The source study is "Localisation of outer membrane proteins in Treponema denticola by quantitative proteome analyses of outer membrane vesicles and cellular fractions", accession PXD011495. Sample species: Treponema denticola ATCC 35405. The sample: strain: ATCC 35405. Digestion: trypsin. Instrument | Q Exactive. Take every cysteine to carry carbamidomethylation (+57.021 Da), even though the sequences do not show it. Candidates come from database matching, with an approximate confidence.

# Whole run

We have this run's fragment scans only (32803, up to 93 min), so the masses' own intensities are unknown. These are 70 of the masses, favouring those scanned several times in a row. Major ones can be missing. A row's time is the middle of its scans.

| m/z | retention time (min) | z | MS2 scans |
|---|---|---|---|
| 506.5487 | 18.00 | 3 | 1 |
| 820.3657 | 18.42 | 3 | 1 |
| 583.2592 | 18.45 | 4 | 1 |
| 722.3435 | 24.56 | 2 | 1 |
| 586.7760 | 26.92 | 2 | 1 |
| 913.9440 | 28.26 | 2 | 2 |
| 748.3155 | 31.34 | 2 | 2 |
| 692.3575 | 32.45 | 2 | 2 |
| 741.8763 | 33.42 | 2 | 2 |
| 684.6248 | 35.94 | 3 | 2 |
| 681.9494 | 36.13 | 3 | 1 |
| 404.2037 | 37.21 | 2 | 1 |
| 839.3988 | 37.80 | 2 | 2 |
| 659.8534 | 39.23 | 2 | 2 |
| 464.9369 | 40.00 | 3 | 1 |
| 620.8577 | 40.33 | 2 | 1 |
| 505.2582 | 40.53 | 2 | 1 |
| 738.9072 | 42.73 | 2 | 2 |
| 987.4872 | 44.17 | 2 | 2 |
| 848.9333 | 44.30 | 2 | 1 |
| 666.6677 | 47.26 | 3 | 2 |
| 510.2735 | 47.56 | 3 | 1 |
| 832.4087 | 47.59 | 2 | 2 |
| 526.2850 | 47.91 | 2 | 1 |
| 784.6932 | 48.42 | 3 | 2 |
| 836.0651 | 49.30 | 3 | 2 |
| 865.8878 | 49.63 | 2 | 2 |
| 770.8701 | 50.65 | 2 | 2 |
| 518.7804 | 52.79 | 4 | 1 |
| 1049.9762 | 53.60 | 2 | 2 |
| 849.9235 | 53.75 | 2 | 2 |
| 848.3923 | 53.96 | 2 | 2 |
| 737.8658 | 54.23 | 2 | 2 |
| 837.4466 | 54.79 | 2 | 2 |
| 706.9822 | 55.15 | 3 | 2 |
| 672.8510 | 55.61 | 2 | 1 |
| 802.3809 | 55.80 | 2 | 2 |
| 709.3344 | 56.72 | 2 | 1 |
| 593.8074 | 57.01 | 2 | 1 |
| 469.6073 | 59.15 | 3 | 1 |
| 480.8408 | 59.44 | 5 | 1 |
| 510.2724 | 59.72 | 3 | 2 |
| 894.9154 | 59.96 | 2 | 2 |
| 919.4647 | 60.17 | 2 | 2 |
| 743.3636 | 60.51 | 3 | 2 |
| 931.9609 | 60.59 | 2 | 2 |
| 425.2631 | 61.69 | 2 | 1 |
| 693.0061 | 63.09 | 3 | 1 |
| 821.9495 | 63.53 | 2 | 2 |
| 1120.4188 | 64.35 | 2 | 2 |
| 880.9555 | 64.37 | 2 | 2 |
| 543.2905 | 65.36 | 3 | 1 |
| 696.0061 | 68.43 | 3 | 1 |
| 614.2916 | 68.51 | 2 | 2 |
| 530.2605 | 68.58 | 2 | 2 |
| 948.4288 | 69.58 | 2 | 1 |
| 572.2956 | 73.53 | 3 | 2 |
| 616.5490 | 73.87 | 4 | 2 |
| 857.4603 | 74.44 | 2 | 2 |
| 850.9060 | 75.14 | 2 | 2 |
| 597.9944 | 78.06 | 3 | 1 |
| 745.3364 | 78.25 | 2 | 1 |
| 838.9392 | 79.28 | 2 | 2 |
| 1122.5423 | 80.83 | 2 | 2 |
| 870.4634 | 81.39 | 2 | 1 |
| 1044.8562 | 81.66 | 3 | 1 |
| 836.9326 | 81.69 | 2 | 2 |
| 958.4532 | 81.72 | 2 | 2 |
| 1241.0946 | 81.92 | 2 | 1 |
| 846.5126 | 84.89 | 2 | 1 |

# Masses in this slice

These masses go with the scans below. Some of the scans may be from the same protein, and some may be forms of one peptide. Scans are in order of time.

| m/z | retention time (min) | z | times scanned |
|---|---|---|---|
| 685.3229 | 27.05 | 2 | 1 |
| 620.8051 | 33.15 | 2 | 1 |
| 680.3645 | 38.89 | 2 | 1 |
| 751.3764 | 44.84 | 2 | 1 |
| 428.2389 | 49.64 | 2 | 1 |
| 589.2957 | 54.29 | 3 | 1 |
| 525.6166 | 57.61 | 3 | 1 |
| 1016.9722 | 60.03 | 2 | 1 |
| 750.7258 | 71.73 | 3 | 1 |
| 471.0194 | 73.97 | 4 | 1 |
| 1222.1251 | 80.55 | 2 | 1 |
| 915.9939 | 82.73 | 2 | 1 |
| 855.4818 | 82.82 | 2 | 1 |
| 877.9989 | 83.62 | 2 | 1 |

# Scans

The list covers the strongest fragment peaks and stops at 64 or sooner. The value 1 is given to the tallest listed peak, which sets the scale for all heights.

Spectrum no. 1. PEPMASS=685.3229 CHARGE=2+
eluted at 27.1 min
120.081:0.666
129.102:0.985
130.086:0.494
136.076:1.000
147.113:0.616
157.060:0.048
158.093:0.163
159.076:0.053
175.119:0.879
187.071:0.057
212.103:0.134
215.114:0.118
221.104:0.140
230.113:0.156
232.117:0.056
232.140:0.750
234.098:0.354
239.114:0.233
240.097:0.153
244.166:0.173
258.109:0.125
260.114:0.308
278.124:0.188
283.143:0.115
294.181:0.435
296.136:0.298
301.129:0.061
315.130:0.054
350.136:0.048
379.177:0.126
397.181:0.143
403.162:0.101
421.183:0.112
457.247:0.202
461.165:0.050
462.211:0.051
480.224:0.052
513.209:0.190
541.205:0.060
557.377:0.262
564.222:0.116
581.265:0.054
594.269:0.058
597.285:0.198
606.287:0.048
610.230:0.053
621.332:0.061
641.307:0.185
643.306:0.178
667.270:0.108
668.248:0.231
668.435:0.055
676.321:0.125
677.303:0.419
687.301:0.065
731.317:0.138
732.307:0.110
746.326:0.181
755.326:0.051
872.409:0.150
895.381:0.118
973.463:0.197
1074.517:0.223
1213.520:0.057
Annotation: 147.113 = y1 +K, 294.181 = y2 +F, 457.247 = y3 +Y, 643.306 = y5 +GE, 872.409 = y7 +TQ, 973.463 = y8 +T, 1074.517 = y9 +T, 606.287 = y10++ +H, 159.076 = b2 +GT, 296.136 = b3 +H, 397.181 = b4 +T, 129.102 = y1-H2O, 130.086 = y1-NH3, 597.285 = y10-H2O++, 278.124 = b3-H2O, 379.177 = b4-H2O, 480.224 = b5-H2O, 581.265 = b6-H2O, 676.321 = precursor-H2O++, 187.071 = internal-GE, 212.103 = internal-TQ-H2O, 221.104 = internal-TH-H2O, 230.113 = internal-TQ, 239.114 = internal-TH, 315.130 = internal-QGE, 350.136 = internal-GEY, 120.081 = imm. F, 136.076 = imm. Y
Match: GTHTTTQGEYFK (0.99)
Protein: Small ribosomal subunit biogenesis GTPase RsgA (yjeQ, Q73MQ9)

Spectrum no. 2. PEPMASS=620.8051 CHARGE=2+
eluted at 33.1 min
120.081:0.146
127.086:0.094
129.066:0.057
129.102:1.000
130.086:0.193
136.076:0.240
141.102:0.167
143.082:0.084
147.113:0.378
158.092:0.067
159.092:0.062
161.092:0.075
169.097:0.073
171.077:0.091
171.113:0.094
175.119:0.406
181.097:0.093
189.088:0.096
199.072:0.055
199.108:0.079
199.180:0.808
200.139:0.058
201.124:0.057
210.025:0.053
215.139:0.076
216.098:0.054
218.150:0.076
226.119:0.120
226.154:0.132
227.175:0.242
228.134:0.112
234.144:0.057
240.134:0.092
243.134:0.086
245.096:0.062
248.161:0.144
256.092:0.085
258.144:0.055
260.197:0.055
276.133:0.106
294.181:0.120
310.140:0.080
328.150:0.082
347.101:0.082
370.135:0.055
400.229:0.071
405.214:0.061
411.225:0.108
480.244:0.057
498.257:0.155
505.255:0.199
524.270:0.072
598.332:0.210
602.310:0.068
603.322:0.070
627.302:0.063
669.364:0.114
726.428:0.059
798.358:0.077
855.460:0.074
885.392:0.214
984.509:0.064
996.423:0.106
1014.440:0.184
Annotation: 147.113 = y1 +K, 248.161 = y2 +T, 411.225 = y3 +Y, 498.257 = y4 +S, 627.302 = y5 +E, 798.358 = y7 +GN, 885.392 = y8 +S, 1014.440 = y9 +E, 227.175 = b2 +LL, 129.102 = y1-H2O, 130.086 = y1-NH3, 480.244 = y4-H2O, 996.423 = y9-H2O, 199.180 = a2, 136.076 = imm. Y
Match: LLESGNESYTK (0.99)
Protein: Transcription-repair-coupling factor (mfd, Q73N68)

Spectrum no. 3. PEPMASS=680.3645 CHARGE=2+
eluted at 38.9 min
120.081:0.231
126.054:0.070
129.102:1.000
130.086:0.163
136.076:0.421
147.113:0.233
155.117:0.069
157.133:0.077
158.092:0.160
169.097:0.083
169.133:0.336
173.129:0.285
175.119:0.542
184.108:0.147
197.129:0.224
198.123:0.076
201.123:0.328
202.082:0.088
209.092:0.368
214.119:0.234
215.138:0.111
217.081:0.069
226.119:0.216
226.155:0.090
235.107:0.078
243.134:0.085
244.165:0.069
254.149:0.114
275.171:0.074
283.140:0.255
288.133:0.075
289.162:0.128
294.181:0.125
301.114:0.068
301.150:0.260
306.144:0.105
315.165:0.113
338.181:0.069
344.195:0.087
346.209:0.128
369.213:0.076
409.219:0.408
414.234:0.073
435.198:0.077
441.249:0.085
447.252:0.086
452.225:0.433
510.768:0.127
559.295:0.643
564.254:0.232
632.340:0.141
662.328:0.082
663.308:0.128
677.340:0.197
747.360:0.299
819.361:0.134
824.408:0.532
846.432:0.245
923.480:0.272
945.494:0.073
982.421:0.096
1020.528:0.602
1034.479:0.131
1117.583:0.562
Annotation: 175.119 = y1 +R, 564.254 = y4 +TCQ, 677.340 = y5 +I, 824.408 = y6 +F, 923.480 = y7 +V, 1020.528 = y8 +P, 510.768 = y8++, 1117.583 = y9 +P, 559.295 = y9++, 158.092 = y1-NH3, 226.119 = b2-NH3, 294.181 = internal-PPV, 344.195 = internal-PVF, 441.249 = internal-PPVF, 120.081 = imm. F
Match: NKPPVFITCQR (0.99)
Protein: Transcription-repair-coupling factor (mfd, Q73N68)

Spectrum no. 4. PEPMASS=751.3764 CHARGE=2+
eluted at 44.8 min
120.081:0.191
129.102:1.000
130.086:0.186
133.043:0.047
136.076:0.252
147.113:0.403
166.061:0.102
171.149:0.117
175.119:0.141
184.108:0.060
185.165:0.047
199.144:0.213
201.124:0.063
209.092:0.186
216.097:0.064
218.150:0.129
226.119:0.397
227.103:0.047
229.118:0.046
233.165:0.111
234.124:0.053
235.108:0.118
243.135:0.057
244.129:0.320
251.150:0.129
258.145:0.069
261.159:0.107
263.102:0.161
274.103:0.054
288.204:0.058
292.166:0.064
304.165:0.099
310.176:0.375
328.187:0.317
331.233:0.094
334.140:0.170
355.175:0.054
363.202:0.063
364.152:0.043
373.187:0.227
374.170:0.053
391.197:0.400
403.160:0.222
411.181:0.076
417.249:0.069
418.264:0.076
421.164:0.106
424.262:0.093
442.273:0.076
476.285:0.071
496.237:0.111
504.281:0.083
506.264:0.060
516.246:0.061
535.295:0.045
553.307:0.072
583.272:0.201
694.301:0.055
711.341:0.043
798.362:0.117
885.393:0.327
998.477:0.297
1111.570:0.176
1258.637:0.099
Annotation: 147.113 = y1 +K, 310.176 = y2 +Y, 496.237 = y4 +GE, 583.272 = y5 +S, 798.362 = y7 +SQ, 885.393 = y8 +S, 998.477 = y9 +L, 1111.570 = y10 +I, 1258.637 = y11 +F, 244.129 = b2 +DK, 391.197 = b3 +F, 504.281 = b4 +I, 129.102 = y1-H2O, 130.086 = y1-NH3, 292.166 = y2-H2O, 694.301 = y6-NH3, 226.119 = b2-H2O, 227.103 = b2-NH3, 373.187 = b3-H2O, 374.170 = b3-NH3, 363.202 = a3, 476.285 = a4, 201.124 = internal-LS, 216.097 = internal-SQ, 233.165 = internal-FI-CO, 261.159 = internal-FI, 274.103 = internal-SGE, 120.081 = imm. F, 136.076 = imm. Y
Match: DKFILSSQSGEYK (0.90)
Protein: DUF4340 domain-containing protein (TDE_2111, Q73KV6)

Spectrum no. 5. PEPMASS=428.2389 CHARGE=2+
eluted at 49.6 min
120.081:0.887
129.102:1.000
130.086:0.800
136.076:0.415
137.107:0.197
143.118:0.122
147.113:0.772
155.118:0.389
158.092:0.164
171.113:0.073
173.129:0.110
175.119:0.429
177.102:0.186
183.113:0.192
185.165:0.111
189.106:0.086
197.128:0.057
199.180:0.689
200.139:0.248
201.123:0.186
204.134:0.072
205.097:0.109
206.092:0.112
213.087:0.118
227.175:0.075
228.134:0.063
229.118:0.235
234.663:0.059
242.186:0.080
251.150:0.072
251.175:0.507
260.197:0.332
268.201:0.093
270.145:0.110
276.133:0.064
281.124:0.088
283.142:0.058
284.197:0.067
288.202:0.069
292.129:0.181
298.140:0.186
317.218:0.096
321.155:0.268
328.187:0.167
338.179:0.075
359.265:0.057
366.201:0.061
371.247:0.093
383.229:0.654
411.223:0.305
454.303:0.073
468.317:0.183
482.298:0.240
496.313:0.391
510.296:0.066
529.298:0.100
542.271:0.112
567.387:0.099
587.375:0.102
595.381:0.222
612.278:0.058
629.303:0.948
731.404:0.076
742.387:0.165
Annotation: 175.119 = y1 +R, 338.179 = y2 +Y, 542.271 = y4 +GF, 629.303 = y5 +S, 742.387 = y6 +I, 227.175 = b2 +LI, 158.092 = y1-NH3, 321.155 = y2-NH3, 612.278 = y5-NH3, 199.180 = a2, 292.129 = internal-SGF, 120.081 = imm. F, 136.076 = imm. Y
Match: LISGFYR (0.90)
Protein: ABC transporter, ATP-binding/permease protein (TDE_0819, Q73PI0)

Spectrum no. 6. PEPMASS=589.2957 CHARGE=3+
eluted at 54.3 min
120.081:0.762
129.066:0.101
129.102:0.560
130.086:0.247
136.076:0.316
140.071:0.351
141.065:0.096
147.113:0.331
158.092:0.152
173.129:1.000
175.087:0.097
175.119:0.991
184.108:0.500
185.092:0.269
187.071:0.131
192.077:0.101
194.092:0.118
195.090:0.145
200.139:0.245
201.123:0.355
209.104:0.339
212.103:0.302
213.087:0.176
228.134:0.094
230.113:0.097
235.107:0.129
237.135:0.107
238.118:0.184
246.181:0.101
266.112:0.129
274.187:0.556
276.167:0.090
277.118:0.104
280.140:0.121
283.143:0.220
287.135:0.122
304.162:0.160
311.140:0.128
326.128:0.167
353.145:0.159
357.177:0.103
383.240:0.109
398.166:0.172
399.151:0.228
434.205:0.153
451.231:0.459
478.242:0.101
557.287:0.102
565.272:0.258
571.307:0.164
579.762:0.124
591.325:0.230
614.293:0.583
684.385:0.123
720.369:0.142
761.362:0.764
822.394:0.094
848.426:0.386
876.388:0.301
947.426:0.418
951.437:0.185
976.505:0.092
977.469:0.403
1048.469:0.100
Annotation: none made
Match: not identified

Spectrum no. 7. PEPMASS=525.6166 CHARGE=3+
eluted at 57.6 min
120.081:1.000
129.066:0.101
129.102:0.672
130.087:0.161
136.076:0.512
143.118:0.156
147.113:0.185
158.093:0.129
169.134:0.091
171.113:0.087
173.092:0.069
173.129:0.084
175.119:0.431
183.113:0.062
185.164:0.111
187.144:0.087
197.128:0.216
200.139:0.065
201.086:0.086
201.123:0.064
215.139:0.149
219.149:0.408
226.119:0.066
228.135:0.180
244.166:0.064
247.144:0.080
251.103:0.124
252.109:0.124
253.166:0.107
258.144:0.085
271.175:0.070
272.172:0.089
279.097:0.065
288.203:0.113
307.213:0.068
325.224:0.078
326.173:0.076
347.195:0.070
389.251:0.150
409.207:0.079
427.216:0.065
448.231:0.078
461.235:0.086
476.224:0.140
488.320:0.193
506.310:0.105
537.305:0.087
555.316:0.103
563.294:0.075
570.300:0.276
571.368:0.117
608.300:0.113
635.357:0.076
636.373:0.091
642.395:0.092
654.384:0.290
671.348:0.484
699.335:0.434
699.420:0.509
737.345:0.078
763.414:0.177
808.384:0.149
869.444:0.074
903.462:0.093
Annotation: 147.113 = y1 +K, 347.195 = y3 +AE, 461.235 = y4 +N, 608.300 = y5 +F, 737.345 = y6 +E, 808.384 = y7 +A, 325.224 = b3 +KPV, 555.316 = b5 +ET, 654.384 = b6 +V, 129.102 = y1-H2O, 130.087 = y1-NH3, 258.144 = y2-H2O, 903.462 = y8-H2O, 307.213 = b3-H2O, 537.305 = b5-H2O, 636.373 = b6-H2O, 326.173 = internal-PVE, 427.216 = internal-PVET, 120.081 = imm. F
Match: KPVETVIAEFNAEK (0.98)
Protein: Transcription-repair-coupling factor (mfd, Q73N68)

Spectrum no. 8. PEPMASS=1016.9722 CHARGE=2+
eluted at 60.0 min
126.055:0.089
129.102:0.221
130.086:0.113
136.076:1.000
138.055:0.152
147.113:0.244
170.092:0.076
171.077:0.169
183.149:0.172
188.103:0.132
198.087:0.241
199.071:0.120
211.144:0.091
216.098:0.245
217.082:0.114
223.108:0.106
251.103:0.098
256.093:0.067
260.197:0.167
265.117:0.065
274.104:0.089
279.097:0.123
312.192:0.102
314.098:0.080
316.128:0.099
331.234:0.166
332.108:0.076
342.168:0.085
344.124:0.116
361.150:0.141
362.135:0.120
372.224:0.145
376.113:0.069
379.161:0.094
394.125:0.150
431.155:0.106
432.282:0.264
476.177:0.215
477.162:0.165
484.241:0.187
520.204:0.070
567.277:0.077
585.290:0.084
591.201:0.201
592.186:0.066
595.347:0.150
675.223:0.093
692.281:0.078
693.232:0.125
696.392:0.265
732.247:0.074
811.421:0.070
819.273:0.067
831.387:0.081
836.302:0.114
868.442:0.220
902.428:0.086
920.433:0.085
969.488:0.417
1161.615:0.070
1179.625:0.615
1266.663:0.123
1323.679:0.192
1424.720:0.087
Annotation: 147.113 = y1 +K, 260.197 = y2 +L, 331.234 = y3 +A, 432.282 = y4 +T, 595.347 = y5 +Y, 696.392 = y6 +T, 811.421 = y7 +D, 868.442 = y8 +G, 969.488 = y9 +T, 1179.625 = y11 +PI, 1266.663 = y12 +S, 1323.679 = y13 +G, 1424.720 = y14 +T, 216.098 = b2 +QS, 379.161 = b3 +Y, 129.102 = y1-H2O, 130.086 = y1-NH3, 1161.615 = y11-H2O, 198.087 = b2-H2O, 199.071 = b2-NH3, 361.150 = b3-H2O, 362.135 = b3-NH3, 476.177 = b4-H2O, 477.162 = b4-NH3, 591.201 = b5-H2O, 592.186 = b5-NH3, 693.232 = b6-NH3, 836.302 = b8-H2O, 188.103 = a2, 183.149 = internal-PI-CO, 211.144 = internal-PI, 217.082 = internal-DT, 223.108 = internal-SY-CO, 251.103 = internal-SY, 256.093 = internal-DTG-H2O, 265.117 = internal-TY, 274.104 = internal-DTG, 279.097 = internal-YD, 312.192 = internal-PIT, 314.098 = internal-DDT-H2O, 332.108 = internal-DDT, 394.125 = internal-YDD, 484.241 = internal-PITGD, 585.290 = internal-PITGDT, 136.076 = imm. Y
Match: QSYDDTGSPITGDTYTALK (0.99)
Protein: Antitoxin SocA-like Panacea domain-containing protein (TDE_1996, Q73L69)

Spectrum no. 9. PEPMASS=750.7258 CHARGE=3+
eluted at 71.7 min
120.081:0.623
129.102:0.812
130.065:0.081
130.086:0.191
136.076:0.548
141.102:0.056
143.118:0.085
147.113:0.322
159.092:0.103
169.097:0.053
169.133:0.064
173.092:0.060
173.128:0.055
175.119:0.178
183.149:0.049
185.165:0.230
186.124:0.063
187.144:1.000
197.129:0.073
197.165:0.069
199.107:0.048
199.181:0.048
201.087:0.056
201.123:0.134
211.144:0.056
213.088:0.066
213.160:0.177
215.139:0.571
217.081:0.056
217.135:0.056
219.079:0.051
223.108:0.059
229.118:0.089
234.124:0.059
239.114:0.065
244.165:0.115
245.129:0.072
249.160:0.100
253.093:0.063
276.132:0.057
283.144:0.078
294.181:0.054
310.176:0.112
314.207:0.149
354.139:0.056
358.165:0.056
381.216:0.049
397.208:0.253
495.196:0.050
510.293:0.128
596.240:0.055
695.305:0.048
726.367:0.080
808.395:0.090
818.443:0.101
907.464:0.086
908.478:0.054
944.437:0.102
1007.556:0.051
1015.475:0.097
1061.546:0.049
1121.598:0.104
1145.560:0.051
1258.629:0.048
Annotation: 147.113 = y1 +K, 310.176 = y2 +Y, 397.208 = y3 +S, 199.107 = y3++, 510.293 = y4 +I, 726.367 = y6 +TD, 944.437 = y8 +SM, 1015.475 = y9 +A, 215.139 = b2 +TL, 314.207 = b3 +V, 1007.556 = b9, 1121.598 = b10 +N, 129.102 = y1-H2O, 130.086 = y1-NH3, 197.129 = b2-H2O, 187.144 = a2, 173.128 = internal-VT-CO, 185.165 = internal-LV-CO, 201.123 = internal-VT, 213.160 = internal-LV, 217.081 = internal-TD, 219.079 = internal-SM, 229.118 = internal-DI, 239.114 = internal-TH, 253.093 = internal-HD, 354.139 = internal-THD, 495.196 = internal-HDQN, 136.076 = imm. Y
Match: TLVLVTHDQNIASMTDISYK isolated at M+1 (0.99)
Protein: Lipoprotein-releasing system ATP-binding protein LolD (lolD, Q73L25)

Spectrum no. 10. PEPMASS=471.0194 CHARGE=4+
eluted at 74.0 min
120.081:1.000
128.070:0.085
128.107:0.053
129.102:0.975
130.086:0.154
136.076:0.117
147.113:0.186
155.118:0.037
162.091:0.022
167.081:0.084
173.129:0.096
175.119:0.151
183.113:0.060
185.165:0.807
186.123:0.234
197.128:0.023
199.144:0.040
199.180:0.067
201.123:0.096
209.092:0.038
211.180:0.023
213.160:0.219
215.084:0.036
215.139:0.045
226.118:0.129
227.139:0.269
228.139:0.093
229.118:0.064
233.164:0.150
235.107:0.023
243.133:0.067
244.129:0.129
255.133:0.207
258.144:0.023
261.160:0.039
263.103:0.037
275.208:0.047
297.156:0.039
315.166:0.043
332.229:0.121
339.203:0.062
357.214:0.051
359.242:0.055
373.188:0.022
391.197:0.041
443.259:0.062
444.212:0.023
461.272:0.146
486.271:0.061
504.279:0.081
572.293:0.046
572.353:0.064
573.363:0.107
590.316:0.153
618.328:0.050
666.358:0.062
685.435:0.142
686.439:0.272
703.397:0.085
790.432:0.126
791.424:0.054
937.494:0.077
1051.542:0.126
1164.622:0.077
Annotation: 147.113 = y1 +K, 275.208 = y2 +K, 332.229 = y3 +G, 461.272 = y4 +E, 590.316 = y5 +E, 703.397 = y6 +I, 790.432 = y7 +S, 937.494 = y8 +F, 1051.542 = y9 +N, 1164.622 = y10 +L, 213.160 = b2 +LV, 129.102 = y1-H2O, 130.086 = y1-NH3, 443.259 = y4-H2O, 185.165 = a2, 173.129 = internal-SI-CO, 183.113 = internal-SI-H2O, 186.123 = internal-GK, 201.123 = internal-SI, 215.139 = internal-IE-CO, 233.164 = internal-IF-CO, 235.107 = internal-FS, 243.133 = internal-IE, 244.129 = internal-DK, 261.160 = internal-IF, 263.103 = internal-FD, 297.156 = internal-EGK-H2O, 315.166 = internal-EGK, 357.214 = internal-DKL, 391.197 = internal-FDK, 444.212 = internal-EEGK, 504.279 = internal-IFDK, 120.081 = imm. F
Match: LVIFDKLNFSIEEGKK isolated at M+1 (0.99)
Protein: Lipoprotein-releasing system ATP-binding protein LolD (lolD, Q73L25)

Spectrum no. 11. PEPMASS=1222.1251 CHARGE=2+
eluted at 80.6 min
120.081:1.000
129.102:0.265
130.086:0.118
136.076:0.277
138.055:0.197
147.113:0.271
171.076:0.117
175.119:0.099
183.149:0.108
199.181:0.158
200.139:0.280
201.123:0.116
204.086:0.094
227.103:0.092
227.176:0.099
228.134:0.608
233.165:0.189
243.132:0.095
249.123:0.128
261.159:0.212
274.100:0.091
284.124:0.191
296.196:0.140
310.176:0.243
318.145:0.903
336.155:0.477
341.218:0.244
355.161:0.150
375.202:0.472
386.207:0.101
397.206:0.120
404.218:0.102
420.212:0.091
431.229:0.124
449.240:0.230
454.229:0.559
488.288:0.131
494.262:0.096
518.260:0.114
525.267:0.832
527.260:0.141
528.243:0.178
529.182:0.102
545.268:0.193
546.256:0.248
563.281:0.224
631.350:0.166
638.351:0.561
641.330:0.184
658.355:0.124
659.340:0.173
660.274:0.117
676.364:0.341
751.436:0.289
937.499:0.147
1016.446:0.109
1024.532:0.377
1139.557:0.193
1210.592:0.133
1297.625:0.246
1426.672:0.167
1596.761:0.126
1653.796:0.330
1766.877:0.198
Annotation: 147.113 = y1 +K, 310.176 = y2 +Y, 397.206 = y3 +S, 454.229 = y4 +G, 525.267 = y5 +A, 638.351 = y6 +I, 751.436 = y7 +I, 937.499 = y9 +GE, 1024.532 = y10 +S, 1139.557 = y11 +D, 1210.592 = y12 +A, 1297.625 = y13 +S, 1426.672 = y14 +E, 1596.761 = y16 +GL, 1653.796 = y17 +G, 1766.877 = y18 +L, 336.155 = b3 +STF, 449.240 = b4 +L, 563.281 = b5 +N, 676.364 = b6 +I, 129.102 = y1-H2O, 130.086 = y1-NH3, 171.076 = b2-H2O, 318.145 = b3-H2O, 431.229 = b4-H2O, 545.268 = b5-H2O, 546.256 = b5-NH3, 658.355 = b6-H2O, 659.340 = b6-NH3, 199.181 = internal-IL-CO, 200.139 = internal-LN-CO, 227.176 = internal-IL, 228.134 = internal-LN, 233.165 = internal-FL-CO, 243.132 = internal-LE, 249.123 = internal-TF, 261.159 = internal-FL, 341.218 = internal-LNI, 375.202 = internal-FLN, 488.288 = internal-FLNI, 120.081 = imm. F, 136.076 = imm. Y
Match: STFLNILGGLESADSGEIIAGSYK isolated at M+1 (0.99)
Protein: Lipoprotein-releasing system ATP-binding protein LolD (lolD, Q73L25)

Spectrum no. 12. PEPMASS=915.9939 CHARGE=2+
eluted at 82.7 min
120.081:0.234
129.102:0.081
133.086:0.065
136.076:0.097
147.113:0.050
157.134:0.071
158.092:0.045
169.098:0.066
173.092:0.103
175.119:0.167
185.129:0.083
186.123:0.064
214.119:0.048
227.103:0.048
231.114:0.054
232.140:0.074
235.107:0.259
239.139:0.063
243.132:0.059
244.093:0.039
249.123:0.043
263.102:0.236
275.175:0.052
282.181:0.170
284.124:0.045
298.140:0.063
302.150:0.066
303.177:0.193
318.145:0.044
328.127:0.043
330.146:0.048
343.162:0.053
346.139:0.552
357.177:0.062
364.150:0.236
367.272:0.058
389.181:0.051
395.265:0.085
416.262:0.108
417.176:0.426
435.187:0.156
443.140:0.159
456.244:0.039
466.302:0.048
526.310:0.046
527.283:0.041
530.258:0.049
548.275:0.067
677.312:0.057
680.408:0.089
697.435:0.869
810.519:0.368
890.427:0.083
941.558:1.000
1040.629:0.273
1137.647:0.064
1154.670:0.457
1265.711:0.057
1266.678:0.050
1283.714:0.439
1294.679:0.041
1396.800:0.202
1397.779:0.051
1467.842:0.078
Annotation: 175.119 = y1 +R, 232.140 = y2 +G, 303.177 = y3 +A, 416.262 = y4 +I, 697.435 = y7 +PAL, 810.519 = y8 +L, 941.558 = y9 +M, 1040.629 = y10 +V, 1154.670 = y11 +N, 1283.714 = y12 +E, 1396.800 = y13 +L, 1467.842 = y14 +A, 263.102 = b2 +DF, 364.150 = b3 +T, 435.187 = b4 +A, 548.275 = b5 +L, 677.312 = b6 +E, 890.427 = b8 +NV, 158.092 = y1-NH3, 680.408 = y7-NH3, 1137.647 = y11-NH3, 1265.711 = y12-H2O, 1266.678 = y12-NH3, 346.139 = b3-H2O, 417.176 = b4-H2O, 530.258 = b5-H2O, 235.107 = a2, 157.134 = internal-AL-CO, 169.098 = internal-PA, 173.092 = internal-TA, 185.129 = internal-AL, 186.123 = internal-NV-CO, 214.119 = internal-NV, 231.114 = internal-VM, 243.132 = internal-LE, 244.093 = internal-EN, 249.123 = internal-FT, 282.181 = internal-LPA, 343.162 = internal-ENV, 357.177 = internal-LEN, 395.265 = internal-LPAL, 456.244 = internal-LENV, 466.302 = internal-PALIA, 120.081 = imm. F
Match: DFTALENVMLPALIAGR (0.99)
Protein: Lipoprotein-releasing system ATP-binding protein LolD (lolD, Q73L25)

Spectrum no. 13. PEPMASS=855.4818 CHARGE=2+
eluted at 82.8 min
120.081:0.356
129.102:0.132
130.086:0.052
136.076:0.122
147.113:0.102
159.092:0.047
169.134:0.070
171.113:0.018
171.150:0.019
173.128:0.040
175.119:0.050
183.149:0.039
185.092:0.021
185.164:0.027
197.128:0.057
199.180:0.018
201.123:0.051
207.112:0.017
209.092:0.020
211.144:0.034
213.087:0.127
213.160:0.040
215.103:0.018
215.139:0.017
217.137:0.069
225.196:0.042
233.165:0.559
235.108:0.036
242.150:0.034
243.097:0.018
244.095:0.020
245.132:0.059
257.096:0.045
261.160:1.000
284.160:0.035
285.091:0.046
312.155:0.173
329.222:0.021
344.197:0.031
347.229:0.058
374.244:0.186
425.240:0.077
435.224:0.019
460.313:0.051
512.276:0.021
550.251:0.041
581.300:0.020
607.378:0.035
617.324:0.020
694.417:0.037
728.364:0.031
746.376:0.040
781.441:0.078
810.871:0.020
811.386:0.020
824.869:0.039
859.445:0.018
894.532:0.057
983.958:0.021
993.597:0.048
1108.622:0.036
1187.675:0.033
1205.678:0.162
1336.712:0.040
Annotation: 147.113 = y1 +K, 347.229 = y3 +TV, 460.313 = y4 +L, 607.378 = y5 +F, 694.417 = y6 +S, 781.441 = y7 +S, 894.532 = y8 +L, 993.597 = y9 +V, 1108.622 = y10 +D, 1205.678 = y11 +P, 1336.712 = y12 +M, 261.160 = b2 +IF, 374.244 = b3 +I, 129.102 = y1-H2O, 130.086 = y1-NH3, 329.222 = y3-H2O, 1187.675 = y11-H2O, 233.165 = a2, 173.128 = internal-LS-CO, 185.092 = internal-PD-CO, 185.164 = internal-VL-CO, 197.128 = internal-LT-H2O, 201.123 = internal-LS, 207.112 = internal-SF-CO, 213.087 = internal-PD, 213.160 = internal-VL, 215.103 = internal-DV, 215.139 = internal-LT, 217.137 = internal-IM-CO, 235.108 = internal-SF, 245.132 = internal-IM, 312.155 = internal-PDV, 425.240 = internal-PDVL, 435.224 = internal-LSSF, 120.081 = imm. F
Match: IFIMPDVLSSFLTVK (0.99)
Protein: DUF4340 domain-containing protein (TDE_2111, Q73KV6)

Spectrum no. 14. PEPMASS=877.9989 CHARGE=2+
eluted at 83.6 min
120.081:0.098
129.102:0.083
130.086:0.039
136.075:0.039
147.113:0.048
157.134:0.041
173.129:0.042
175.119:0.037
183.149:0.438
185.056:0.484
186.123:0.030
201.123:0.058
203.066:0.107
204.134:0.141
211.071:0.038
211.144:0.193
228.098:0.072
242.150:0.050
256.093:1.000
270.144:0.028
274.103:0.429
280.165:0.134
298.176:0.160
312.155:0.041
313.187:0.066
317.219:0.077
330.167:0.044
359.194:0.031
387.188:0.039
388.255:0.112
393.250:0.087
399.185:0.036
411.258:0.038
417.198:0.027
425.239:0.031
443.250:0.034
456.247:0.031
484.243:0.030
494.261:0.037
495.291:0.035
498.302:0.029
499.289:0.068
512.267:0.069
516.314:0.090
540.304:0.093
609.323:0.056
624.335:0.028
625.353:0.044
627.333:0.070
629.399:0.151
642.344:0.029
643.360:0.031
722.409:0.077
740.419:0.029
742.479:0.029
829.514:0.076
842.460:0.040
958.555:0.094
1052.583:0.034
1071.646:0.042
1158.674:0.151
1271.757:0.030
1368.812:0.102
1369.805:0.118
Annotation: 147.113 = y1 +K, 204.134 = y2 +G, 317.219 = y3 +L, 388.255 = y4 +A, 516.314 = y5 +Q, 629.399 = y6 +L, 742.479 = y7 +I, 829.514 = y8 +S, 958.555 = y9 +E, 1071.646 = y10 +I, 1158.674 = y11 +S, 1271.757 = y12 +I, 1368.812 = y13 +P, 203.066 = b2 +DS, 274.103 = b3 +A, 387.188 = b4 +L, 484.243 = b5 +P, 129.102 = y1-H2O, 130.086 = y1-NH3, 186.123 = y2-H2O, 499.289 = y5-NH3, 185.056 = b2-H2O, 256.093 = b3-H2O, 359.194 = a4, 456.247 = a5, 173.129 = internal-IS-CO, 183.149 = internal-LP-CO, 201.123 = internal-IS, 211.144 = internal-LP, 242.150 = internal-LQ, 280.165 = internal-PIS-H2O, 298.176 = internal-PIS, 312.155 = internal-SIE-H2O, 313.187 = internal-LQA, 330.167 = internal-SIE, 411.258 = internal-LPIS, 417.198 = internal-SIES, 443.250 = internal-ISIE, 540.304 = internal-PISIE, 627.333 = internal-PISIES, 1369.805 = y13 13C
Match: DSALPISIESILQALGK (0.99)
Protein: Antitoxin SocA-like Panacea domain-containing protein (TDE_1996, Q73L69)

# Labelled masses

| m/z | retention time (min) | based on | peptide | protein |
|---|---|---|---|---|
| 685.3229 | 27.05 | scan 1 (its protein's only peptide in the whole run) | GTHTTTQGEYFK | yjeQ (rests on one peptide) |
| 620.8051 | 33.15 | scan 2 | LLESGNESYTK | mfd |
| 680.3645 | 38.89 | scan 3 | NKPPVFITCQR | mfd |
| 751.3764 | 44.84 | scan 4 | DKFILSSQSGEYK | DUF4340 domain-containing protein (Q73KV6) |
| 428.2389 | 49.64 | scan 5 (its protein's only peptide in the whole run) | LISGFYR | ABC transporter, ATP-binding/permease protein (Q73PI0) (rests on one peptide) |
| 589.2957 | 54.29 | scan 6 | unlabelled | - |
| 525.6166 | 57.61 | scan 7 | KPVETVIAEFNAEK | mfd |
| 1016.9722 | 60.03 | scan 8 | QSYDDTGSPITGDTYTALK | Antitoxin SocA-like Panacea domain-containing protein (Q73L69) |
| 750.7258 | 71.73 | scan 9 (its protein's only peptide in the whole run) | TLVLVTHDQNIASMTDISYK isolated at M+1 | lolD (rests on one peptide) |
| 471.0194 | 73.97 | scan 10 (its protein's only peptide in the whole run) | LVIFDKLNFSIEEGKK isolated at M+1 | lolD (rests on one peptide) |
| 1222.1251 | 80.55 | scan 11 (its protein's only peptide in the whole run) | STFLNILGGLESADSGEIIAGSYK isolated at M+1 | lolD (rests on one peptide) |
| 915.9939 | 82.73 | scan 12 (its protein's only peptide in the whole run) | DFTALENVMLPALIAGR | lolD (rests on one peptide) |
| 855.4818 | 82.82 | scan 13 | IFIMPDVLSSFLTVK | DUF4340 domain-containing protein (Q73KV6) |
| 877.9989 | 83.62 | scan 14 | DSALPISIESILQALGK | Antitoxin SocA-like Panacea domain-containing protein (Q73L69) |

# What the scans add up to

- Scans 2, 3 and 7: 3 peptides of Transcription-repair-coupling factor (mfd, Q73N68). These scans cover residues 113-134 and 799-812 of its 1155 residues.
- Scans 4 and 13: 2 peptides of DUF4340 domain-containing protein (TDE_2111, Q73KV6). These scans cover residues 77-89 and 166-180 of its 304 residues.
- Scans 8 and 14: 2 peptides of Antitoxin SocA-like Panacea domain-containing protein (TDE_1996, Q73L69). These scans cover residues 36-54 and 140-156 of its 186 residues.
- Scans 9, 10, 11 and 12: 4 peptides of Lipoprotein-releasing system ATP-binding protein LolD (lolD, Q73L25). These scans cover residues 22-37, 49-72, 101-117 and 198-217 of its 226 residues.